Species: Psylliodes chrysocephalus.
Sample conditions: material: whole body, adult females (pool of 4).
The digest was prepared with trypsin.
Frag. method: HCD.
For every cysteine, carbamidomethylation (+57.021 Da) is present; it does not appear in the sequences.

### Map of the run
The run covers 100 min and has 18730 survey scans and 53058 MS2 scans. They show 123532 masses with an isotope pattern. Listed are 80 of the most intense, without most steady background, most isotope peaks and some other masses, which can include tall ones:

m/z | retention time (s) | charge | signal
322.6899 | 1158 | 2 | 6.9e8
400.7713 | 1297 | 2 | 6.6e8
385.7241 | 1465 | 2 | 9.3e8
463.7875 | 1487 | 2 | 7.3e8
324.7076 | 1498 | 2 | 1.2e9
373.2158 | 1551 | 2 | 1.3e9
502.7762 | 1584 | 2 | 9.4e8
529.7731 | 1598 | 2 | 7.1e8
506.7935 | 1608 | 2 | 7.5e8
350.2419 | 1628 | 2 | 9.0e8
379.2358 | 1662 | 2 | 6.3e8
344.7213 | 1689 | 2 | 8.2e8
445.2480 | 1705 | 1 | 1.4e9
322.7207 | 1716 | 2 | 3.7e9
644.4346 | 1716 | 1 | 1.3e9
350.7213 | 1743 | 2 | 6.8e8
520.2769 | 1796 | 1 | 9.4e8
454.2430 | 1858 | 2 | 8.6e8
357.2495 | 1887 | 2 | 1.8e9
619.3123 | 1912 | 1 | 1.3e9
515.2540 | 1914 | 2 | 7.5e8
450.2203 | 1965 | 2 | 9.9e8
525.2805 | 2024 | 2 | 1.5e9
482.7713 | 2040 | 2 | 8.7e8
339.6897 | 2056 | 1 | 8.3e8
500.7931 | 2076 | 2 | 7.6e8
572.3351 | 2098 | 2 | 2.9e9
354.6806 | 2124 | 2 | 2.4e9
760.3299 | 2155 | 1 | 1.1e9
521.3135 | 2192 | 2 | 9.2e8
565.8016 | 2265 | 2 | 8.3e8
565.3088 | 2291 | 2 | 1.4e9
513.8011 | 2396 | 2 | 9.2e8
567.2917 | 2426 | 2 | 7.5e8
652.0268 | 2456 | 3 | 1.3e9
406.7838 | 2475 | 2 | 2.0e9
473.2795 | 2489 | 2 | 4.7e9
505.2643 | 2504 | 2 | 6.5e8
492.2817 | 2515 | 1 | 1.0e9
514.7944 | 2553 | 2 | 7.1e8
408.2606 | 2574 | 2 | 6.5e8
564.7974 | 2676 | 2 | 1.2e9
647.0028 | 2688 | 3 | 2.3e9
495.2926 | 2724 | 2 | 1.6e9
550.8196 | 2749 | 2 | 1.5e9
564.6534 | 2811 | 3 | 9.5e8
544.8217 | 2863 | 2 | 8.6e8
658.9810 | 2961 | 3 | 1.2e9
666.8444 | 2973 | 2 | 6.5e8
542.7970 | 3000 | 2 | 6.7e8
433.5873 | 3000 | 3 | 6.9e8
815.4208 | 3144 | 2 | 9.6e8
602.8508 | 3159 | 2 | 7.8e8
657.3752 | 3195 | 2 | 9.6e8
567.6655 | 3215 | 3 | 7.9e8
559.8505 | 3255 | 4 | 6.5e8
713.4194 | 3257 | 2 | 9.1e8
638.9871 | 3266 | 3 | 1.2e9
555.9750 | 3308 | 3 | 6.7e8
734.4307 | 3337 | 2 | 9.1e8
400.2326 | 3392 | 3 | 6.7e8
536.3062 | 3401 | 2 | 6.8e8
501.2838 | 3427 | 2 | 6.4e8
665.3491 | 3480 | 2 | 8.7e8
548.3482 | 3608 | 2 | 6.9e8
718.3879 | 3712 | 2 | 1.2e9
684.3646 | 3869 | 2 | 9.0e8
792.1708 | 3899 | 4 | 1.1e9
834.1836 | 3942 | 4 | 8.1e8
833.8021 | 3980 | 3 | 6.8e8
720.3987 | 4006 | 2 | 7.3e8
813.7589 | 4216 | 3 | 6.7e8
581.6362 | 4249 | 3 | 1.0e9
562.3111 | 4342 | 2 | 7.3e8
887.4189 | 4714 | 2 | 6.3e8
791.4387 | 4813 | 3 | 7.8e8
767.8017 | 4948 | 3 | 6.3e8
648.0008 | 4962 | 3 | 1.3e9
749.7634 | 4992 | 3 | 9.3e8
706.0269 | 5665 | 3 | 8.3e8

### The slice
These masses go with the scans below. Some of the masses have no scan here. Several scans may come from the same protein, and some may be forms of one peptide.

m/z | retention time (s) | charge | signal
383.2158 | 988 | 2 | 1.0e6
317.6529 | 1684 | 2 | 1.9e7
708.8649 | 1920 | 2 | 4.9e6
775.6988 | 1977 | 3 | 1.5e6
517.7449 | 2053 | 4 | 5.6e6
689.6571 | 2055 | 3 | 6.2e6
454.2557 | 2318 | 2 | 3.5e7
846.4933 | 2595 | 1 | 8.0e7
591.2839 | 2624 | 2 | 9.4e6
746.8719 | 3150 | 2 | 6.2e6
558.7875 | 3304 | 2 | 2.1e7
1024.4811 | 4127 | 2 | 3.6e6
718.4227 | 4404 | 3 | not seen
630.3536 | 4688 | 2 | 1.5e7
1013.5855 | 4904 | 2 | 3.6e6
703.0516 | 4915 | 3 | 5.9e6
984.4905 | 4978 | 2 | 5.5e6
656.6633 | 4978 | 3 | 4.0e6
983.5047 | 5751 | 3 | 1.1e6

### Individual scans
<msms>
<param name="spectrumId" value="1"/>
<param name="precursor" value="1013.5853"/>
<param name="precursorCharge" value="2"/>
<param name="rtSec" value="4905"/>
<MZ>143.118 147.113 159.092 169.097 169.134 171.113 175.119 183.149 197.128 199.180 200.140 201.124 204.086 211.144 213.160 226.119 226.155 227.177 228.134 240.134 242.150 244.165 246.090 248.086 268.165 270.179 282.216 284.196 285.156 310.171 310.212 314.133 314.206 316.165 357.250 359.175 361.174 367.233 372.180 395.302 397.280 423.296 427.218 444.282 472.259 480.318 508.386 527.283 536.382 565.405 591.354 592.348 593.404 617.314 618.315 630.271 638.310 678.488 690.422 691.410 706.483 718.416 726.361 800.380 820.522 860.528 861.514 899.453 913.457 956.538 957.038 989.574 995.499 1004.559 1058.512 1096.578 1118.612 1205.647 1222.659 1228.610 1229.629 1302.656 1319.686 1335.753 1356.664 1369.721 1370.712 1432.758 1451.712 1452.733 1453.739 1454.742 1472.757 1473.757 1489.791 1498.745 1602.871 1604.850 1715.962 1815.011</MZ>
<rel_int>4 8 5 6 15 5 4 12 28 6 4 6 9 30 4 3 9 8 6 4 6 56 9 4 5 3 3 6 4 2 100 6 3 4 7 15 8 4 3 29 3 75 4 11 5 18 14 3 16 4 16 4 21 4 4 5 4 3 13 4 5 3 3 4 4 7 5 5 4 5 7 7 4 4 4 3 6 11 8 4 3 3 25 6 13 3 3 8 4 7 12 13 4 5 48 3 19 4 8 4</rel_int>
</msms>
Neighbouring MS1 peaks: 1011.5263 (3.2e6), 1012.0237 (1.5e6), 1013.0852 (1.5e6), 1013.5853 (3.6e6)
Peak labels:
143.118: internal IG-28
147.113: y1
169.134: internal PV-28
171.113: internal IG
183.149: a2
197.128: internal PV
199.180: internal LI-28
200.140: internal IN-28
201.124: internal SL
211.144: b2
213.160: internal VL
226.155: y2-18
227.177: internal LI
228.134: internal IN
244.165: y2
270.179: internal GIV
282.216: a3
284.196: internal LIG
285.156: internal GIN
310.212: b3
357.250: y3
395.302: a4
397.280: internal LIGI
423.296: b4
444.282: y4
480.318: internal PVLIG
508.386: a5
536.382: b5
565.405: a6
591.354: y5
593.404: b6
678.488: a7
690.422: y6
706.483: b7
820.522: b8
860.528: y8
956.538: y18(2+)
957.038: y18(2+) 13C
989.574: y9
1004.559: precursor-17(2+)
1118.612: y10
1205.647: y11
1222.659: b12
1302.656: y12-17
1319.686: y12
1335.753: b13
1432.758: y13
1472.757: y14-17
1473.757: y14-17 13C
1489.791: y14
1602.871: y15
1715.962: y16
1815.011: y17
Hits:
- IPVLIGINSEEGIVFSLPK isolated at M+1 | very high, 99%
Source protein: Carboxylic ester hydrolase (PSYICH_LOCUS13983, A0A9P0D6G6)

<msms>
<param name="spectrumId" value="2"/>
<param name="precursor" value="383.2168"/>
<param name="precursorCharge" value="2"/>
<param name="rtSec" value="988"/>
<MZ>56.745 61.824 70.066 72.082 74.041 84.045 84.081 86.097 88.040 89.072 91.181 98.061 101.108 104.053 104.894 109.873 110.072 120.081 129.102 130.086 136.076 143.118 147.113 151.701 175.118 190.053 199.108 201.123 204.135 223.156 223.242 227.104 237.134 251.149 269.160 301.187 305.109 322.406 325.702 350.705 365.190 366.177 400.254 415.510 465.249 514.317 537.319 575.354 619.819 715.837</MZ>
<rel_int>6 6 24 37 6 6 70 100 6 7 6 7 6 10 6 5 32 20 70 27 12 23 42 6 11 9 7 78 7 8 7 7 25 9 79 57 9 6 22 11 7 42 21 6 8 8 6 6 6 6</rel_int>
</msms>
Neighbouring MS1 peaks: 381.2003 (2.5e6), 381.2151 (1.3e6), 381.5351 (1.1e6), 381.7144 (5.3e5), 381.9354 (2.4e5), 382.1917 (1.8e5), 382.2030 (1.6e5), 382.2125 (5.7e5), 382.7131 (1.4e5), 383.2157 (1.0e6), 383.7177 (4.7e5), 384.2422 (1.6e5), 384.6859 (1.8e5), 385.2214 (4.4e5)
Peak labels:
70.066: imm. P
72.082: imm. V
84.081: imm. K-17
86.097: imm. L/I
88.040: a1
101.108: imm. K
110.072: imm. H
129.102: y1-18
130.086: y1-17
147.113: y1
201.123: a2
204.135: y2
223.156: internal IH-28
237.134: internal HV
251.149: internal IH
269.160: y5(2+)
301.187: y3
325.702: y6(2+)
366.177: b3
400.254: y4
465.249: b4
537.319: y5
Hits:
- DIHVPGK | high, 95%
Source protein: Thioredoxin domain-containing protein (PSYICH_LOCUS3985, A0A9P0CIT8)

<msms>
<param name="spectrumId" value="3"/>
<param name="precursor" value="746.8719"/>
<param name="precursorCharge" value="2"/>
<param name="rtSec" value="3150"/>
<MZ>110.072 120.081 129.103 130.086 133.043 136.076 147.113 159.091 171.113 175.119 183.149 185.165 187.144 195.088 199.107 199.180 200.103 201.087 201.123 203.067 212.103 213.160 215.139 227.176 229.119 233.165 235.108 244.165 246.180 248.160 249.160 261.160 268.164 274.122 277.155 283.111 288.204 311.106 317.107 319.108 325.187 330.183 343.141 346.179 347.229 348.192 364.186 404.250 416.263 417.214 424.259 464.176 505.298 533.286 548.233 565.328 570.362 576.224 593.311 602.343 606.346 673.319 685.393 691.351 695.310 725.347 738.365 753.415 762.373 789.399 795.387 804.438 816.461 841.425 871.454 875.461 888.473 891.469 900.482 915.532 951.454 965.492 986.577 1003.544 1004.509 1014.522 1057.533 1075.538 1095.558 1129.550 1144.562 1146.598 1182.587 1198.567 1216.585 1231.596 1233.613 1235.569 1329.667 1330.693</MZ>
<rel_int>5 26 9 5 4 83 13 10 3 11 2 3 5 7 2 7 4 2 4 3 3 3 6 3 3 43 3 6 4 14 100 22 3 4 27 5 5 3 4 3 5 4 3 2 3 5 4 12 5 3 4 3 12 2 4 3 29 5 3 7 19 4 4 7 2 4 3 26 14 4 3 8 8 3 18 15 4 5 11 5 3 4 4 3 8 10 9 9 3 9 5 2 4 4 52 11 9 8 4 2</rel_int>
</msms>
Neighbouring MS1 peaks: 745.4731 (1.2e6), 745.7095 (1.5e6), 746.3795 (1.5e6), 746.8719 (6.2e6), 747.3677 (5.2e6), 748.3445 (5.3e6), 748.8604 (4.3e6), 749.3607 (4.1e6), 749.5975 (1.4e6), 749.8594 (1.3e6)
Peak labels:
120.081: imm. F
129.103: y1-18
130.086: y1-17
136.076: imm. Y
147.113: y1
201.123: internal LS
203.067: internal SD
248.160: y2
249.160: a2
277.155: b2
317.107: internal SDN
346.179: b3-18
347.229: y3
364.186: b3
404.250: y4
464.176: internal SDNF
505.298: y5
576.224: b5-17
606.346: y6
753.415: y7
900.482: y8
1014.522: y9
1129.550: y10
1198.567: y11-18
1216.585: y11
1329.667: y12
Hits:
- YLSDNFFTTGVTK | very high, 99%
Source protein: Carboxylic ester hydrolase (PSYICH_LOCUS13983, A0A9P0D6G6)

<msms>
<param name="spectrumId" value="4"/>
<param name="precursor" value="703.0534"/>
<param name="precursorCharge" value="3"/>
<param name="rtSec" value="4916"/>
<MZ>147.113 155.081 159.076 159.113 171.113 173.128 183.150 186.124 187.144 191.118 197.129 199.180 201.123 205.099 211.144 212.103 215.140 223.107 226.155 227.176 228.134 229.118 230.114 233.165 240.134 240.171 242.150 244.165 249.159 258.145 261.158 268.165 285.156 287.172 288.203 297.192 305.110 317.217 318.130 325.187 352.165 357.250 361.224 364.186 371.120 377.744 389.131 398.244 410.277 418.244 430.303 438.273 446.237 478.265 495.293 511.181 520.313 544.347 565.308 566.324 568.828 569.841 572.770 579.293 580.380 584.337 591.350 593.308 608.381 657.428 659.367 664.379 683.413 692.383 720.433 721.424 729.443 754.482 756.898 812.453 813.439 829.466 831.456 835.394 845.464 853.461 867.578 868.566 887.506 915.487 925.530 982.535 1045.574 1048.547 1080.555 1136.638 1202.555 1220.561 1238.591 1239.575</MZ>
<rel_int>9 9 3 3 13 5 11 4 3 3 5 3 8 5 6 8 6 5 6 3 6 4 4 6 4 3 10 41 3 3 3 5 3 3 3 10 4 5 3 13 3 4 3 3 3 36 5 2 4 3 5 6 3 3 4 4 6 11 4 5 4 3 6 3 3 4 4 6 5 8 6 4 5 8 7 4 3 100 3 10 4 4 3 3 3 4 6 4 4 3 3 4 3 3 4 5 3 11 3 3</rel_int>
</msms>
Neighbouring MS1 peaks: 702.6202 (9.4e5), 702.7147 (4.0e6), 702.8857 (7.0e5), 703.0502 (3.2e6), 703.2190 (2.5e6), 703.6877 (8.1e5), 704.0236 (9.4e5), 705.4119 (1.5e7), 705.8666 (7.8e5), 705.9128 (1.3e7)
Peak labels:
147.113: y1
159.113: y3(2+)
171.113: b2
240.134: internal VGT-18
242.150: b3
258.145: internal VGT
285.156: internal NLG
317.217: y3
325.187: internal PLN
352.165: internal FGF
377.744: y7(2+)
389.131: internal GTDD
418.244: a5
430.303: y4
438.273: internal IPLN
446.237: b5
495.293: internal PLNLG
544.347: y5
593.308: b6
608.381: internal PLNLGL
657.428: y6
664.379: a7
692.383: b7
754.482: y7
1220.561: b13-18
Hits:
- LGAFGFVGTDDGTIPLNLGLK isolated at M+2 | very high, 99%
Source protein: Carboxylic ester hydrolase (PSYICH_LOCUS13983, A0A9P0D6G6)

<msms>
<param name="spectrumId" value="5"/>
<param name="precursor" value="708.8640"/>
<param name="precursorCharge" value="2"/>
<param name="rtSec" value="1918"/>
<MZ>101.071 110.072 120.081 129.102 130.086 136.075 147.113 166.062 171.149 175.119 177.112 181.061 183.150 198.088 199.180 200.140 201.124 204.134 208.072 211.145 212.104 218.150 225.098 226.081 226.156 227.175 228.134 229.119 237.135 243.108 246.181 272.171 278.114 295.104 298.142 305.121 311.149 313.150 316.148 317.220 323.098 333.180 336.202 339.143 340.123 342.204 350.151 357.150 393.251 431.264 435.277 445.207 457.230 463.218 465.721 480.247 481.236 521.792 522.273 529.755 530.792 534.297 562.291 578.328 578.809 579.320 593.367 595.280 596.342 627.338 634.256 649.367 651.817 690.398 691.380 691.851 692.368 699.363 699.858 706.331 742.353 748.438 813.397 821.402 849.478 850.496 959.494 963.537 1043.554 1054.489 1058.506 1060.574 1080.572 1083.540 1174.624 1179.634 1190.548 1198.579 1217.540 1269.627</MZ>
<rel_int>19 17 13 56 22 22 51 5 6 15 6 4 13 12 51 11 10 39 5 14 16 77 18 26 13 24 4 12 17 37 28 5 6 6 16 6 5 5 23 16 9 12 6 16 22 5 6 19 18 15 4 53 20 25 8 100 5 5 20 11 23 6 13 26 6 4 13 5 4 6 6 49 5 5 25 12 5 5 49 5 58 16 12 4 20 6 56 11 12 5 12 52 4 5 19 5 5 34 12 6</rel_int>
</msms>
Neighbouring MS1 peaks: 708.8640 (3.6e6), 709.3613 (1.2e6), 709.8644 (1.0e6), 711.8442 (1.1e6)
Peak labels:
101.071: a1
120.081: imm. F
129.102: y1-18
130.086: y1-17
147.113: y1
204.134: y2
225.098: b2-18
226.081: b2-17
243.108: b2
313.150: internal PNT
317.220: y3
339.143: b3-18
340.123: b3-17
357.150: b3
431.264: y4
521.792: y10-18(2+)
522.273: y10-17(2+)
530.792: y10(2+)
578.328: y5
578.809: y11-18(2+)
649.367: y6
699.858: precursor-18(2+)
748.438: y7
821.402: b8-18
849.478: y8
963.537: y9
1043.554: y10-17
1060.574: y10
1174.624: y11
Hits:
- QNNPNTVAFNLGK | very high, 99%
Source protein: Carboxylic ester hydrolase (PSYICH_LOCUS13983, A0A9P0D6G6)

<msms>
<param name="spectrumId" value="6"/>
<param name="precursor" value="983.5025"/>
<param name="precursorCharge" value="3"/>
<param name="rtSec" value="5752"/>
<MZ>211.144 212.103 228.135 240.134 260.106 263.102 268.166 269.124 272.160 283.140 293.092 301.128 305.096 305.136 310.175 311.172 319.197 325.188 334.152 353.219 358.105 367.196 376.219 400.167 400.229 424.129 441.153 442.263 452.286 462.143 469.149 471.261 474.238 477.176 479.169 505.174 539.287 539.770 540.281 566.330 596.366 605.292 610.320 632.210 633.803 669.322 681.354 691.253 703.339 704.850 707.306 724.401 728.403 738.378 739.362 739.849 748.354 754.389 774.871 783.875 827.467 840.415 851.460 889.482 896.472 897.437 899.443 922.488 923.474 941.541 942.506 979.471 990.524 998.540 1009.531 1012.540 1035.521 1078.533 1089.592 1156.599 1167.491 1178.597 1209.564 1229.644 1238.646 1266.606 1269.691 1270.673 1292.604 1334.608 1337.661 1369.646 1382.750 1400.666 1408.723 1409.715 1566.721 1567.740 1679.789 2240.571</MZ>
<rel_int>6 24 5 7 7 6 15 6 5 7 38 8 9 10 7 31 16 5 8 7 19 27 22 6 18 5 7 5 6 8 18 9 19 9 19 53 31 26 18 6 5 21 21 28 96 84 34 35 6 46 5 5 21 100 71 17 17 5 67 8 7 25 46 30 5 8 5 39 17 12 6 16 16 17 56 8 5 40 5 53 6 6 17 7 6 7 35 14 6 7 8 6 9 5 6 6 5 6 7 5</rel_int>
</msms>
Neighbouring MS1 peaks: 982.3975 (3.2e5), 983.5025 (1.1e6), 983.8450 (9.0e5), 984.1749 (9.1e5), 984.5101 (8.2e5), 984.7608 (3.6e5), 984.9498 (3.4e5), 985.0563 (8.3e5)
Peak labels:
212.103: b2
260.106: internal MGA
272.160: internal SAI
311.172: b3
319.197: y3
376.219: y4
474.238: b4
539.287: y5
610.320: y6
681.354: y7
738.378: y8
851.460: y9
922.488: y10
979.471: b9
1009.531: y11
1078.533: b10
1156.599: y12
1209.564: b11
1229.644: y26-17(2+)
1266.606: b12
1269.691: y13
1382.750: y14
1408.723: y29-18(2+)
1566.721: b16
Hits:
- NPVYGPFFGVMGAASAIIFSALGAAYGTAK | very high, 98%
Source protein: V-type proton ATPase proteolipid subunit (PSYICH_LOCUS14462, A0A9P0D9N8)

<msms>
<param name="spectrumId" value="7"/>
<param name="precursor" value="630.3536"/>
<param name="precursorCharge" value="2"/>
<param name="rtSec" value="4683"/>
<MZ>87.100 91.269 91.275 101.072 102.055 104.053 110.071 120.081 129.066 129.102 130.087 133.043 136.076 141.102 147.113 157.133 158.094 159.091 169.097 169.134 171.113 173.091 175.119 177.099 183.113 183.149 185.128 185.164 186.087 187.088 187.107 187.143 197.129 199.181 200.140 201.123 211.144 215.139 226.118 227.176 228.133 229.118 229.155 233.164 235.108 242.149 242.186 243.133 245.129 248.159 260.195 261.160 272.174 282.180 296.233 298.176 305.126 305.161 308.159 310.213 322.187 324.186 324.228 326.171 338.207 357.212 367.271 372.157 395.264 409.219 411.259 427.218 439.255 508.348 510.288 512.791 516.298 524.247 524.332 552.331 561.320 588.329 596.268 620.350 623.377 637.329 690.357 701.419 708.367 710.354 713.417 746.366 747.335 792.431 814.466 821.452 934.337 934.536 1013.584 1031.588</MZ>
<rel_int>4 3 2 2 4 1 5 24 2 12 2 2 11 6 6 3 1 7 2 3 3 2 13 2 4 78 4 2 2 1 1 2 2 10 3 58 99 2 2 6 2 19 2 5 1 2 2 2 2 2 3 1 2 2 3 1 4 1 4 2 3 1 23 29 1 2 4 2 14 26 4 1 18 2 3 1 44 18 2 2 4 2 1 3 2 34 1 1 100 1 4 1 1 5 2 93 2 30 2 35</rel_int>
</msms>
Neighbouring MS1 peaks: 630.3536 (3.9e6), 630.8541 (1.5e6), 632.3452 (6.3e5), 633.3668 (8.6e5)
Peak labels:
120.081: imm. F
157.133: internal IA-28
158.094: y1-17
175.119: y1
183.149: internal LP-28
185.128: internal IA
199.181: internal LI-28
201.123: a2
211.144: internal LP
227.176: internal LI
229.118: b2
235.108: internal SF
298.176: a3
305.161: y2-17
308.159: b3-18
322.187: y2
324.228: internal LPL
326.171: b3
395.264: internal PLIA
409.219: y3
411.259: a4
439.255: b4
508.348: internal PLIAI
516.298: y9(2+)
524.247: y4
623.377: b6
637.329: y5
690.357: y6-18
708.367: y6
821.452: y7
934.536: y8
1013.584: y9-18
1031.588: y9
Hits:
- DLPLIAIDSFR | very high, 99%
Source protein: Thioredoxin domain-containing protein (PSYICH_LOCUS3985, A0A9P0CIT8)

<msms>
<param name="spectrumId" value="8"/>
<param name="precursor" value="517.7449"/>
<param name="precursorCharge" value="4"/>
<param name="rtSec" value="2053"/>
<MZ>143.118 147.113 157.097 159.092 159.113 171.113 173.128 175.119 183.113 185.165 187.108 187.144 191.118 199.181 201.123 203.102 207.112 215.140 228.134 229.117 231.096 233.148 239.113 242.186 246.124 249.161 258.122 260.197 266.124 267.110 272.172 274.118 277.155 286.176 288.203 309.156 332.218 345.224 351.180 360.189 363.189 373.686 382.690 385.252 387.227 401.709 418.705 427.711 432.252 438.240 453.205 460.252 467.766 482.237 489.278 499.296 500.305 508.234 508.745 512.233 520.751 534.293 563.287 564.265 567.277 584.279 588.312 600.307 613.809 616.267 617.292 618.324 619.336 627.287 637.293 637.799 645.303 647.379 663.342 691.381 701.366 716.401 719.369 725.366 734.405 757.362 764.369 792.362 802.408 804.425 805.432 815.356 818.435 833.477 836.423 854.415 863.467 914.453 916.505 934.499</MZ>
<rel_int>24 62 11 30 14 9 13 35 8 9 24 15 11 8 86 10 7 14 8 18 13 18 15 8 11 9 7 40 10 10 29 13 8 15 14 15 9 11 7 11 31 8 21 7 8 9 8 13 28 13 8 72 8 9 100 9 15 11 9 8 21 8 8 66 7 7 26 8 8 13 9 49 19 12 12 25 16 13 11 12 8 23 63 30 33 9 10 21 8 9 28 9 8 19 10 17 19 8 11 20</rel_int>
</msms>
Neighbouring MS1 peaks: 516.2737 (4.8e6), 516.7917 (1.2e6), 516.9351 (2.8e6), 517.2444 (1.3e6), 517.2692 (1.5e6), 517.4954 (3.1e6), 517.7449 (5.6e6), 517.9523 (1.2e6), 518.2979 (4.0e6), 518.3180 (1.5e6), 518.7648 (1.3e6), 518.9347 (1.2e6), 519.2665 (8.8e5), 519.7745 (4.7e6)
Peak labels:
157.097: b2
159.092: imm. W
175.119: y1
363.189: y6(2+)
418.705: y7-18(2+)
427.711: y7(2+)
460.252: y4
482.237: b5
512.233: y8-17(2+)
520.751: y8(2+)
564.265: y9(2+)
588.312: y5
627.287: b6-18
637.293: y15(3+)
637.799: y10(2+)
645.303: b6
725.366: y6
764.369: a7
792.362: b7
854.415: y7
Hits:
- GVTHSYFFSWEHQPTSR isolated at M+2 | very high, 99%
Source protein: C-type lectin domain-containing protein (PSYICH_LOCUS5794, A0A9P0G7C8)

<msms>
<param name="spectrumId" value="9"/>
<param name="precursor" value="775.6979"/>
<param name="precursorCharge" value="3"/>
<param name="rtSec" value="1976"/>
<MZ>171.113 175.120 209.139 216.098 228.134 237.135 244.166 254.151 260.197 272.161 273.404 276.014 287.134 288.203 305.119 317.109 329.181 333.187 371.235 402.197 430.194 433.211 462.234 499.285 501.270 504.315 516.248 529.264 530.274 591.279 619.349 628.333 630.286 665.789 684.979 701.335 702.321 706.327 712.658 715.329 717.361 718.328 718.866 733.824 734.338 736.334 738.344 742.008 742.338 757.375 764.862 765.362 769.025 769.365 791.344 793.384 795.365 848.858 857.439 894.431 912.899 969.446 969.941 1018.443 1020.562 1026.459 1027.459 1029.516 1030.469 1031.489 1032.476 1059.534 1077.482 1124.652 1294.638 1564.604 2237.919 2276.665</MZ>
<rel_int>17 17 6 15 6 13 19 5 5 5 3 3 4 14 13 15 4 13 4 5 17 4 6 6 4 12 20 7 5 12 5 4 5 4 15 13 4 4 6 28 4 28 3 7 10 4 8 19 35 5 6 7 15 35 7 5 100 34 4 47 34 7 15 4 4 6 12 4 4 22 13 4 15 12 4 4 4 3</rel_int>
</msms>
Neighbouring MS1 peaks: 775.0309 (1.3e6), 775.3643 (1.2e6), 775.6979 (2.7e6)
Peak labels:
171.113: b2
175.120: y1
209.139: internal HV-28
216.098: internal TN
228.134: internal NL
237.135: internal HV
244.166: a3
254.151: b3-18
272.161: b3
287.134: y5-18(2+)
329.181: internal TNL
333.187: y3
433.211: internal VGFE
462.234: y4
499.285: b5
516.248: y9(2+)
591.279: y5
706.327: b12-18(2+)
715.329: b12(2+)
718.328: y18(3+)
733.824: y12(2+)
738.344: y6
742.008: y19(3+)
742.338: y19(3+) 13C
764.862: b13(2+)
765.362: b13(2+) 13C
769.025: precursor-18(3+)
769.365: precursor-17(3+)
791.344: y13(2+)
793.384: b14(2+)
795.365: y7
848.858: y14(2+)
857.439: b8
894.431: y8
912.899: y15(2+)
969.446: y16(2+)
969.941: y16(2+) 13C
1026.459: y17(2+)
1031.489: y9
Hits:
- VATNLKDDCQFHVGFEEASR isolated at M+2 | very high, 99%
Source protein: Thioredoxin domain-containing protein (PSYICH_LOCUS3985, A0A9P0CIT8)

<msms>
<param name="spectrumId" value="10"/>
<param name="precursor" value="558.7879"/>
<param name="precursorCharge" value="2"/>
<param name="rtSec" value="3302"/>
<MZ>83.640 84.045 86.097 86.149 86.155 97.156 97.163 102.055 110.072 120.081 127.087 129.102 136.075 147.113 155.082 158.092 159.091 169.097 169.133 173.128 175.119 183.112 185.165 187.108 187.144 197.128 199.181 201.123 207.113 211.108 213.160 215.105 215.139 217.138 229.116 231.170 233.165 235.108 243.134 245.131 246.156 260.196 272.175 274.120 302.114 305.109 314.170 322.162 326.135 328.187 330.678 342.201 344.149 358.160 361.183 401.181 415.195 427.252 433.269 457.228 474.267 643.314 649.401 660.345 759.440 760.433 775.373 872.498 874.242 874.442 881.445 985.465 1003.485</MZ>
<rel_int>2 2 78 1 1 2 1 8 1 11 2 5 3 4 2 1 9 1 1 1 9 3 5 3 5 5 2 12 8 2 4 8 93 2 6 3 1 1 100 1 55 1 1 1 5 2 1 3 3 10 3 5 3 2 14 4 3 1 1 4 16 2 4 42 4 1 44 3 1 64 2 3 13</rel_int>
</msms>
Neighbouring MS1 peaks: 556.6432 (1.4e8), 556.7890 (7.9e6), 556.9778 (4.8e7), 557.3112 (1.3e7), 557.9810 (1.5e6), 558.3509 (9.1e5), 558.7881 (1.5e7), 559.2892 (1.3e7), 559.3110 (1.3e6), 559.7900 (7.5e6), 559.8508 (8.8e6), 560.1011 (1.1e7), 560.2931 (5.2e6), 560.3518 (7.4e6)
Peak labels:
84.045: imm. E-18
86.097: imm. L/I
102.055: imm. E
158.092: y1-17
159.091: imm. W
175.119: y1
201.123: internal EV-28
211.108: internal EV-18
215.139: a2
229.116: internal EV
243.134: b2
246.156: y2
274.120: internal DW-28
302.114: internal DW
322.162: y5-17(2+)
330.678: y5(2+)
342.201: b3
361.183: y3
401.181: internal VDW
415.195: internal DWL
457.228: b4
474.267: y4
643.314: b5
660.345: y5
775.373: y6
874.442: y7
985.465: y8-18
1003.485: y8
Hits:
- LEVDWLDAR | very high, 99%
Source protein: C-type lectin domain-containing protein (PSYICH_LOCUS5794, A0A9P0G7C8)

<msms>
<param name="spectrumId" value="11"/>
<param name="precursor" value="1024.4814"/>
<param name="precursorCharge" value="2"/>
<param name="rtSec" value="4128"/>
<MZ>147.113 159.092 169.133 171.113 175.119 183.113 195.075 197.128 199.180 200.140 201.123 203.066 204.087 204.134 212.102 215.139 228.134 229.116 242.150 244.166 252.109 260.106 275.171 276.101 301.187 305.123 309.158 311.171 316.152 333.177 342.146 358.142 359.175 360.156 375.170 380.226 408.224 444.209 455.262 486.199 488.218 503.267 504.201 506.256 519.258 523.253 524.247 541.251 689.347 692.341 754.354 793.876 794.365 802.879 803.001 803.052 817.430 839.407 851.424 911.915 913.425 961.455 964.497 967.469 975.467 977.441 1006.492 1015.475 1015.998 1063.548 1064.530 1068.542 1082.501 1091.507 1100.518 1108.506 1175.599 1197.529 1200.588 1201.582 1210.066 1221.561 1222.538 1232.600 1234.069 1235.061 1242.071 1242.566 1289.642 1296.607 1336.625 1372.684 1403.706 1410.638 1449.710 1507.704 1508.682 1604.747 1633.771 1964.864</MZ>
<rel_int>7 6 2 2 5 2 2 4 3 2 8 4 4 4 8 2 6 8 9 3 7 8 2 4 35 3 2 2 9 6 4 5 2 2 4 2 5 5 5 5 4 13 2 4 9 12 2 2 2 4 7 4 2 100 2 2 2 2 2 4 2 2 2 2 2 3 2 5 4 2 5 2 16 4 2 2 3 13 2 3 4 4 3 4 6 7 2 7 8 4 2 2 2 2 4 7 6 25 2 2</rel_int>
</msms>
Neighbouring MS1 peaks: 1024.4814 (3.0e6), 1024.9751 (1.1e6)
Peak labels:
147.113: y1
159.092: imm. W
200.140: y2-18
201.123: y2-17
203.066: b2
212.102: internal PN
229.116: internal DL
242.150: internal LQ
275.171: y3
309.158: internal PPN
311.171: internal PNV
316.152: b3
408.224: internal PPNV
444.209: b4
506.256: y6
523.253: b5-18
692.341: y7
754.354: y14(2+)
793.876: y15-18(2+)
794.365: y15-17(2+)
802.879: y15(2+)
839.407: y8
851.424: b8
1015.475: precursor-18(2+)
1082.501: y10
1197.529: y11
1296.607: y12
1410.638: y13
1507.704: y14
1604.747: y15
Hits:
- SDLQPPNVN[+0.9840]GWFWSGSGAK | very high, 99%
Source protein: C-type lectin domain-containing protein (PSYICH_LOCUS5794, A0A9P0G7C8)

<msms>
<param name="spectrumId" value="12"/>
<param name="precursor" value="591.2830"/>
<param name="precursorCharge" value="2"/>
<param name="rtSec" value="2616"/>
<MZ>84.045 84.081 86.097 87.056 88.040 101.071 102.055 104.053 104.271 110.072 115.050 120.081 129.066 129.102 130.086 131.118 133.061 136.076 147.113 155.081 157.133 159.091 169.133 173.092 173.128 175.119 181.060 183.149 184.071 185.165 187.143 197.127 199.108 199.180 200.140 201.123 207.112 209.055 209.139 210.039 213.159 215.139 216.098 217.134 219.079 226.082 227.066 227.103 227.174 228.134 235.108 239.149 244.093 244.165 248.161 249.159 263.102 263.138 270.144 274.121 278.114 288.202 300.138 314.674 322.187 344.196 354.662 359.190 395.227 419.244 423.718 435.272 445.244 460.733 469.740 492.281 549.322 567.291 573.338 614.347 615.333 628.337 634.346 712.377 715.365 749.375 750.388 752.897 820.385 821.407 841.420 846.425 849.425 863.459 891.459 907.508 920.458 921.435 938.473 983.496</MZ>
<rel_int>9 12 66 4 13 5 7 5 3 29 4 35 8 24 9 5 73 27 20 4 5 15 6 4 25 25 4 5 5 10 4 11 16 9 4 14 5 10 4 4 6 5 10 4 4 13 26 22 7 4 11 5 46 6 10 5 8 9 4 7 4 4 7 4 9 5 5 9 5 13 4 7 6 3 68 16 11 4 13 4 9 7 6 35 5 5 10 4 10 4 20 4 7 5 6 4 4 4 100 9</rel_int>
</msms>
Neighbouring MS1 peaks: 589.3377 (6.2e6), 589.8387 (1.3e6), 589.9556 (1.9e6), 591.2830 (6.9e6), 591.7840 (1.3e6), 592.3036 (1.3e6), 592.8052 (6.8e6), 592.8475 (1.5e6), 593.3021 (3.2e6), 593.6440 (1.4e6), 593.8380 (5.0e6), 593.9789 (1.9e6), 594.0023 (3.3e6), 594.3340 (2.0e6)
Peak labels:
84.045: imm. E-18
86.097: imm. L/I
87.056: imm. N
88.040: a1
101.071: imm. Q
102.055: imm. E
120.081: imm. F
136.076: imm. Y
175.119: y1
199.108: internal PE-28
200.140: internal NI-28
216.098: a2
226.082: b2-18
227.066: b2-17
227.103: internal PE
228.134: internal NI
244.093: b2
278.114: internal YN
322.187: y2
435.272: y3
460.733: y7-18(2+)
469.740: y7(2+)
712.377: y5
841.420: y6
920.458: y7-18
938.473: y7
Hits:
- DQPEYNIFR | very high, 99%
Source protein: Thioredoxin domain-containing protein (PSYICH_LOCUS3985, A0A9P0CIT8)

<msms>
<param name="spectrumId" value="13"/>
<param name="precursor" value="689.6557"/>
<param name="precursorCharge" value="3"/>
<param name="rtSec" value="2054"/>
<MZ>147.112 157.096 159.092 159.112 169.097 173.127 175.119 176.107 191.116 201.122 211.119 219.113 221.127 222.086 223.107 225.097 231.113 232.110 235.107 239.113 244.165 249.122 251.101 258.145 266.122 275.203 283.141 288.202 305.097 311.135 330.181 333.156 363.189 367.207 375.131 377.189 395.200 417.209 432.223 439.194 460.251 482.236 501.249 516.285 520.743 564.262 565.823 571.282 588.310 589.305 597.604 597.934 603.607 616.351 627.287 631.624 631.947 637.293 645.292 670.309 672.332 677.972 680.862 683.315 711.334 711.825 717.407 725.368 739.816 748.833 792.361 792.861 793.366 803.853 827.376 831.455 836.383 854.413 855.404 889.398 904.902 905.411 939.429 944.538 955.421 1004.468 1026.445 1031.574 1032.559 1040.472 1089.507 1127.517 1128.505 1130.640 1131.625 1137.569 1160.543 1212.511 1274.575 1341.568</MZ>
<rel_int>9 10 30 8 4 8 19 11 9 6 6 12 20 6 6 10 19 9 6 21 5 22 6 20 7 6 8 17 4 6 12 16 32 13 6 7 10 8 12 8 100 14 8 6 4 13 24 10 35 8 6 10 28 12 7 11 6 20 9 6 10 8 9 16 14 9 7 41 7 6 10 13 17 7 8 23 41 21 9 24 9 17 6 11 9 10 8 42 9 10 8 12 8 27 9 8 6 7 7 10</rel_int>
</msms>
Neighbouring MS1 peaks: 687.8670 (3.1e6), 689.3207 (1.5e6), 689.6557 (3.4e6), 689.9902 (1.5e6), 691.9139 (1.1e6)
Peak labels:
157.096: b2
159.092: imm. W
173.127: internal VT-28
175.119: y1
201.122: internal VT
211.119: internal TH-28
223.107: internal SY-28
225.097: internal HS
235.107: internal FS
239.113: internal TH
251.101: internal SY
258.145: b3
266.122: internal HQ
283.141: internal YF-28
311.135: internal YF
363.189: y6(2+)
367.207: a4
377.189: b4-18
395.200: b4
460.251: y4
482.236: b5
520.743: y8(2+)
564.262: y9(2+)
571.282: y5-17
588.310: y5
603.607: y14(3+)
627.287: b6-18
637.293: y15(3+)
645.292: b6
670.309: y16(3+)
683.315: precursor-18(3+)
711.334: y11(2+)
725.368: y6
739.816: b12(2+)
792.361: b7
792.861: y12(2+)
793.366: y12(2+) 13C
803.853: b13(2+)
827.376: y13-18(2+)
836.383: y13(2+)
854.413: y7
904.902: y14(2+)
905.411: y14(2+) 13C
939.429: b8
955.421: y15(2+)
1026.445: b9
1040.472: y8
1127.517: y9
1274.575: y10
1341.568: b11
Hits:
- GVTHSYFFSWEHQPTSR isolated at M+1 | very high, 99%
Source protein: C-type lectin domain-containing protein (PSYICH_LOCUS5794, A0A9P0G7C8)

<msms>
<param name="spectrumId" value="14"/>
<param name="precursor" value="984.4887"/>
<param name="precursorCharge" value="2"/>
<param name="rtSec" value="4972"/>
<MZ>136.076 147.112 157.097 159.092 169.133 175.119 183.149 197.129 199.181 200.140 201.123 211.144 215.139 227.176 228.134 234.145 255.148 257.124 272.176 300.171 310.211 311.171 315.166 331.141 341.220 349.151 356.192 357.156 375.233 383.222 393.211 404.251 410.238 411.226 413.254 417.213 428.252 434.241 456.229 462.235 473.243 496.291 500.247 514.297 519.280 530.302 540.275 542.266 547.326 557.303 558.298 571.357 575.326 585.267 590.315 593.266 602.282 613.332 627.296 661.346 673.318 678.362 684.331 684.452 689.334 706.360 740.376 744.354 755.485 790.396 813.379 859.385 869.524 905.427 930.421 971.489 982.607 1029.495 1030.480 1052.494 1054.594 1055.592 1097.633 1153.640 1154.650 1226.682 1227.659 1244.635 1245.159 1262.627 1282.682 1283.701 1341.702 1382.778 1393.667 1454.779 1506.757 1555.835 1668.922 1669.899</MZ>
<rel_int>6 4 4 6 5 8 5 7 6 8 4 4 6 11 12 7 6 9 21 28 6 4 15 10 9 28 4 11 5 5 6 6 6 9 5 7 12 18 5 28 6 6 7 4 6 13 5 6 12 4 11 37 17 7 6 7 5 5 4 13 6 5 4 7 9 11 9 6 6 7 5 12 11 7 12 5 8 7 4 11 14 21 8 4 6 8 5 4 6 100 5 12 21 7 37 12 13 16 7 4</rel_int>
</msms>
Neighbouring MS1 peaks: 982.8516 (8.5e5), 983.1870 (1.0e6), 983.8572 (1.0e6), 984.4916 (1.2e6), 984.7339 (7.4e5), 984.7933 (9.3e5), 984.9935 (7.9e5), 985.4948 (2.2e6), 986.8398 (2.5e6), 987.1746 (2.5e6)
Peak labels:
147.112: y1
234.145: y2
315.166: internal SNL
331.141: b3-18
341.220: internal NLL
349.151: b3
404.251: y4
428.252: internal SNLL
434.241: a4
462.235: b4
473.243: internal PIFD
519.280: y5
557.303: b5-18
558.298: b5-17
590.315: y6
602.282: internal PIFDE
661.346: y7
673.318: internal PIFDEA
678.362: a6
689.334: b6-17
706.360: b6
790.396: y8
905.427: y9
1052.494: y10
1262.627: y12
1393.667: y13
1506.757: y14
Hits:
- FSNLLMPIFDEAADAVSK | very high, 99%
Source protein: Thioredoxin domain-containing protein (PSYICH_LOCUS3985, A0A9P0CIT8)

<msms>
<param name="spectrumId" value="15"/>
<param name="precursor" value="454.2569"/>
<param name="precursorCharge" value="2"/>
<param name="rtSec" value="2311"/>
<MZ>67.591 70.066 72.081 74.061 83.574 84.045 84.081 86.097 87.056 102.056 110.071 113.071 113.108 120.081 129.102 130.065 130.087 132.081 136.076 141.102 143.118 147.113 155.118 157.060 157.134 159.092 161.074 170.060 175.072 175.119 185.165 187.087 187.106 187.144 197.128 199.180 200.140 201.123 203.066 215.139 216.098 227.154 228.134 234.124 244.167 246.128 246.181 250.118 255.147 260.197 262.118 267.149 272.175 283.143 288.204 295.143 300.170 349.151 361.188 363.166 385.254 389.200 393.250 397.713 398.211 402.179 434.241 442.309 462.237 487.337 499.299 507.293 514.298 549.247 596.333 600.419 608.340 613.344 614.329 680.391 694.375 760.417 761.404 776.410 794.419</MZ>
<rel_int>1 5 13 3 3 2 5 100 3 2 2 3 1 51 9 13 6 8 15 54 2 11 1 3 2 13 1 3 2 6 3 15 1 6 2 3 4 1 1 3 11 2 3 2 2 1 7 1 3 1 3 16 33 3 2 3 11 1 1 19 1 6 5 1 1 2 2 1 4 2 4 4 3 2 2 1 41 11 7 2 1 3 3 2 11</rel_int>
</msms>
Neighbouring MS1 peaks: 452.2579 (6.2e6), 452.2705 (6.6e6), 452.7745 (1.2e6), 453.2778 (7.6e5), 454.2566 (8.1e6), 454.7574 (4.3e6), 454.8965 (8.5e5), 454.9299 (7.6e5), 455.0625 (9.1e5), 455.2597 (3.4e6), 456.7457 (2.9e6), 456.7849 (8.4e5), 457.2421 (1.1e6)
Peak labels:
72.081: imm. V
74.061: imm. T
84.081: imm. K-17
86.097: imm. L/I
87.056: imm. N
120.081: imm. F
129.102: y1-18
130.087: y1-17
147.113: y1
159.092: imm. W
216.098: internal TN
234.124: internal NF-28
246.181: y2
262.118: internal NF
272.175: a2
300.170: b2
361.188: internal NFV
363.166: internal TNF
389.200: y6-17(2+)
393.250: y3
397.713: y6(2+)
402.179: internal WTN
462.237: internal TNFV
507.293: y4
549.247: internal WTNF
608.340: y5
761.404: b6
776.410: y6-18
794.419: y6
Hits:
- LWTNFVK | very high, 99%
Source protein: Carboxylic ester hydrolase (PSYICH_LOCUS13983, A0A9P0D6G6)

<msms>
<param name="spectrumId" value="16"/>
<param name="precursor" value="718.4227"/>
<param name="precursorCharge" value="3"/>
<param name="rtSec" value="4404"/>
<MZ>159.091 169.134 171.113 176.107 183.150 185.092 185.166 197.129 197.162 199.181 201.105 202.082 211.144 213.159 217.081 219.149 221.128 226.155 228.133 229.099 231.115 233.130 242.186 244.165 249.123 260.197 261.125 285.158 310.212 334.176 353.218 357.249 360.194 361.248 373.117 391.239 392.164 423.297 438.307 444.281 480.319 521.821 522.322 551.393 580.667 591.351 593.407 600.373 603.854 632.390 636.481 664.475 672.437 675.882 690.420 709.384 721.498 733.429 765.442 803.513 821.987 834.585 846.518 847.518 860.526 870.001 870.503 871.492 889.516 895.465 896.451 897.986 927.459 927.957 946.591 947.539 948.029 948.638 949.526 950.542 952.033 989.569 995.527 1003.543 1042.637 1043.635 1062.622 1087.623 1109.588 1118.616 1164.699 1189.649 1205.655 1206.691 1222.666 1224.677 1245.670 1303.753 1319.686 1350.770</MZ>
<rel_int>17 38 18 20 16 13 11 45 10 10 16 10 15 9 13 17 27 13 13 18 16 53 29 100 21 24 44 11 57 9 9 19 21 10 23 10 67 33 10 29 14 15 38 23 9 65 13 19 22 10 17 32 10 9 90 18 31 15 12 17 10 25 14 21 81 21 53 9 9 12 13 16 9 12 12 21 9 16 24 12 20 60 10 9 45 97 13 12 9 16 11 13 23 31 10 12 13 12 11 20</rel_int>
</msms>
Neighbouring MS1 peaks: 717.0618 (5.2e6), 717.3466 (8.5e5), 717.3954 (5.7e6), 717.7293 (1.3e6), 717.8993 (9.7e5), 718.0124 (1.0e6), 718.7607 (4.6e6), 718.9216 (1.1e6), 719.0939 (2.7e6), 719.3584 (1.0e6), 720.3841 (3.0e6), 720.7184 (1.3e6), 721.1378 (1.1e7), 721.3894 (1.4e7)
Peak labels:
211.144: b4-17(2+)
226.155: y2-18
242.186: b2
244.165: y2
285.158: internal GIN
310.212: internal IPV
334.176: internal VFS
357.249: y3
361.248: b7(2+)
423.297: internal IPVL
438.307: b4
444.281: y4
480.319: internal PVLIG
551.393: b5
591.351: y5
593.407: internal PVLIGI
636.481: a6
664.475: b6
675.882: b13(2+)
690.420: y6
721.498: b7
803.513: y7
834.585: b8
860.526: y8
947.539: y18-18(2+)
948.029: y18-17(2+)
948.638: b9
989.569: y9
1118.616: y10
1164.699: b11
1205.655: y11
1319.686: y12
1350.770: b13
Hits:
- KIPVLIGINSEEGIVFSLPK | very high, 99%
Source protein: Carboxylic ester hydrolase (PSYICH_LOCUS13983, A0A9P0D6G6)

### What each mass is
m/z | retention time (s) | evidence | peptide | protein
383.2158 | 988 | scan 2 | DIHVPGK | Thioredoxin domain-containing protein (A0A9P0CIT8)
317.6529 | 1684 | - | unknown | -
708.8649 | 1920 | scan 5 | QNNPNTVAFNLGK | Carboxylic ester hydrolase (A0A9P0D6G6)
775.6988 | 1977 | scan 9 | VATNLKDDCQFHVGFEEASR isolated at M+2 | Thioredoxin domain-containing protein (A0A9P0CIT8)
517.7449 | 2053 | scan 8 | GVTHSYFFSWEHQPTSR isolated at M+2 | C-type lectin domain-containing protein (A0A9P0G7C8)
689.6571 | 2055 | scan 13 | GVTHSYFFSWEHQPTSR isolated at M+1 | C-type lectin domain-containing protein (A0A9P0G7C8)
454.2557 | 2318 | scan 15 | LWTNFVK | Carboxylic ester hydrolase (A0A9P0D6G6)
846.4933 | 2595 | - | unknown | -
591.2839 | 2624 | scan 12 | DQPEYNIFR | Thioredoxin domain-containing protein (A0A9P0CIT8)
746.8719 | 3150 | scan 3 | YLSDNFFTTGVTK | Carboxylic ester hydrolase (A0A9P0D6G6)
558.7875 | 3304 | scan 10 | LEVDWLDAR | C-type lectin domain-containing protein (A0A9P0G7C8)
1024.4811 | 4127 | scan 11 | SDLQPPNVN[+0.9840]GWFWSGSGAK | C-type lectin domain-containing protein (A0A9P0G7C8)
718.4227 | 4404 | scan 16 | KIPVLIGINSEEGIVFSLPK | Carboxylic ester hydrolase (A0A9P0D6G6)
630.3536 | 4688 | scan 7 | DLPLIAIDSFR | Thioredoxin domain-containing protein (A0A9P0CIT8)
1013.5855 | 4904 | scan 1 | IPVLIGINSEEGIVFSLPK isolated at M+1 | Carboxylic ester hydrolase (A0A9P0D6G6)
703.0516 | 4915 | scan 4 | LGAFGFVGTDDGTIPLNLGLK isolated at M+2 | Carboxylic ester hydrolase (A0A9P0D6G6)
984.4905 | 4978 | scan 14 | FSNLLMPIFDEAADAVSK | Thioredoxin domain-containing protein (A0A9P0CIT8)
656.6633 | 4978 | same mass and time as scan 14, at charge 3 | FSNLLMPIFDEAADAVSK | Thioredoxin domain-containing protein (A0A9P0CIT8)
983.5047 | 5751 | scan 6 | NPVYGPFFGVMGAASAIIFSALGAAYGTAK | V-type proton ATPase proteolipid subunit (A0A9P0D9N8)

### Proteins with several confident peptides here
- Scans 1, 3, 4, 5, 15 and 16: 6 peptides of Carboxylic ester hydrolase (PSYICH_LOCUS13983, A0A9P0D6G6). These scans cover residues 157-177, 243-255, 313-332, 386-398 and 472-478 of its 540 residues.
- Scans 2, 7, 9, 12 and 14: 5 peptides of Thioredoxin domain-containing protein (PSYICH_LOCUS3985, A0A9P0CIT8). These scans cover residues 61-78, 172-180, 182-201, 321-331 and 341-347 of its 405 residues.
- Scans 8, 10, 11 and 13: 3 peptides of C-type lectin domain-containing protein (PSYICH_LOCUS5794, A0A9P0G7C8). These scans cover residues 43-68 and 117-135 of its 217 residues.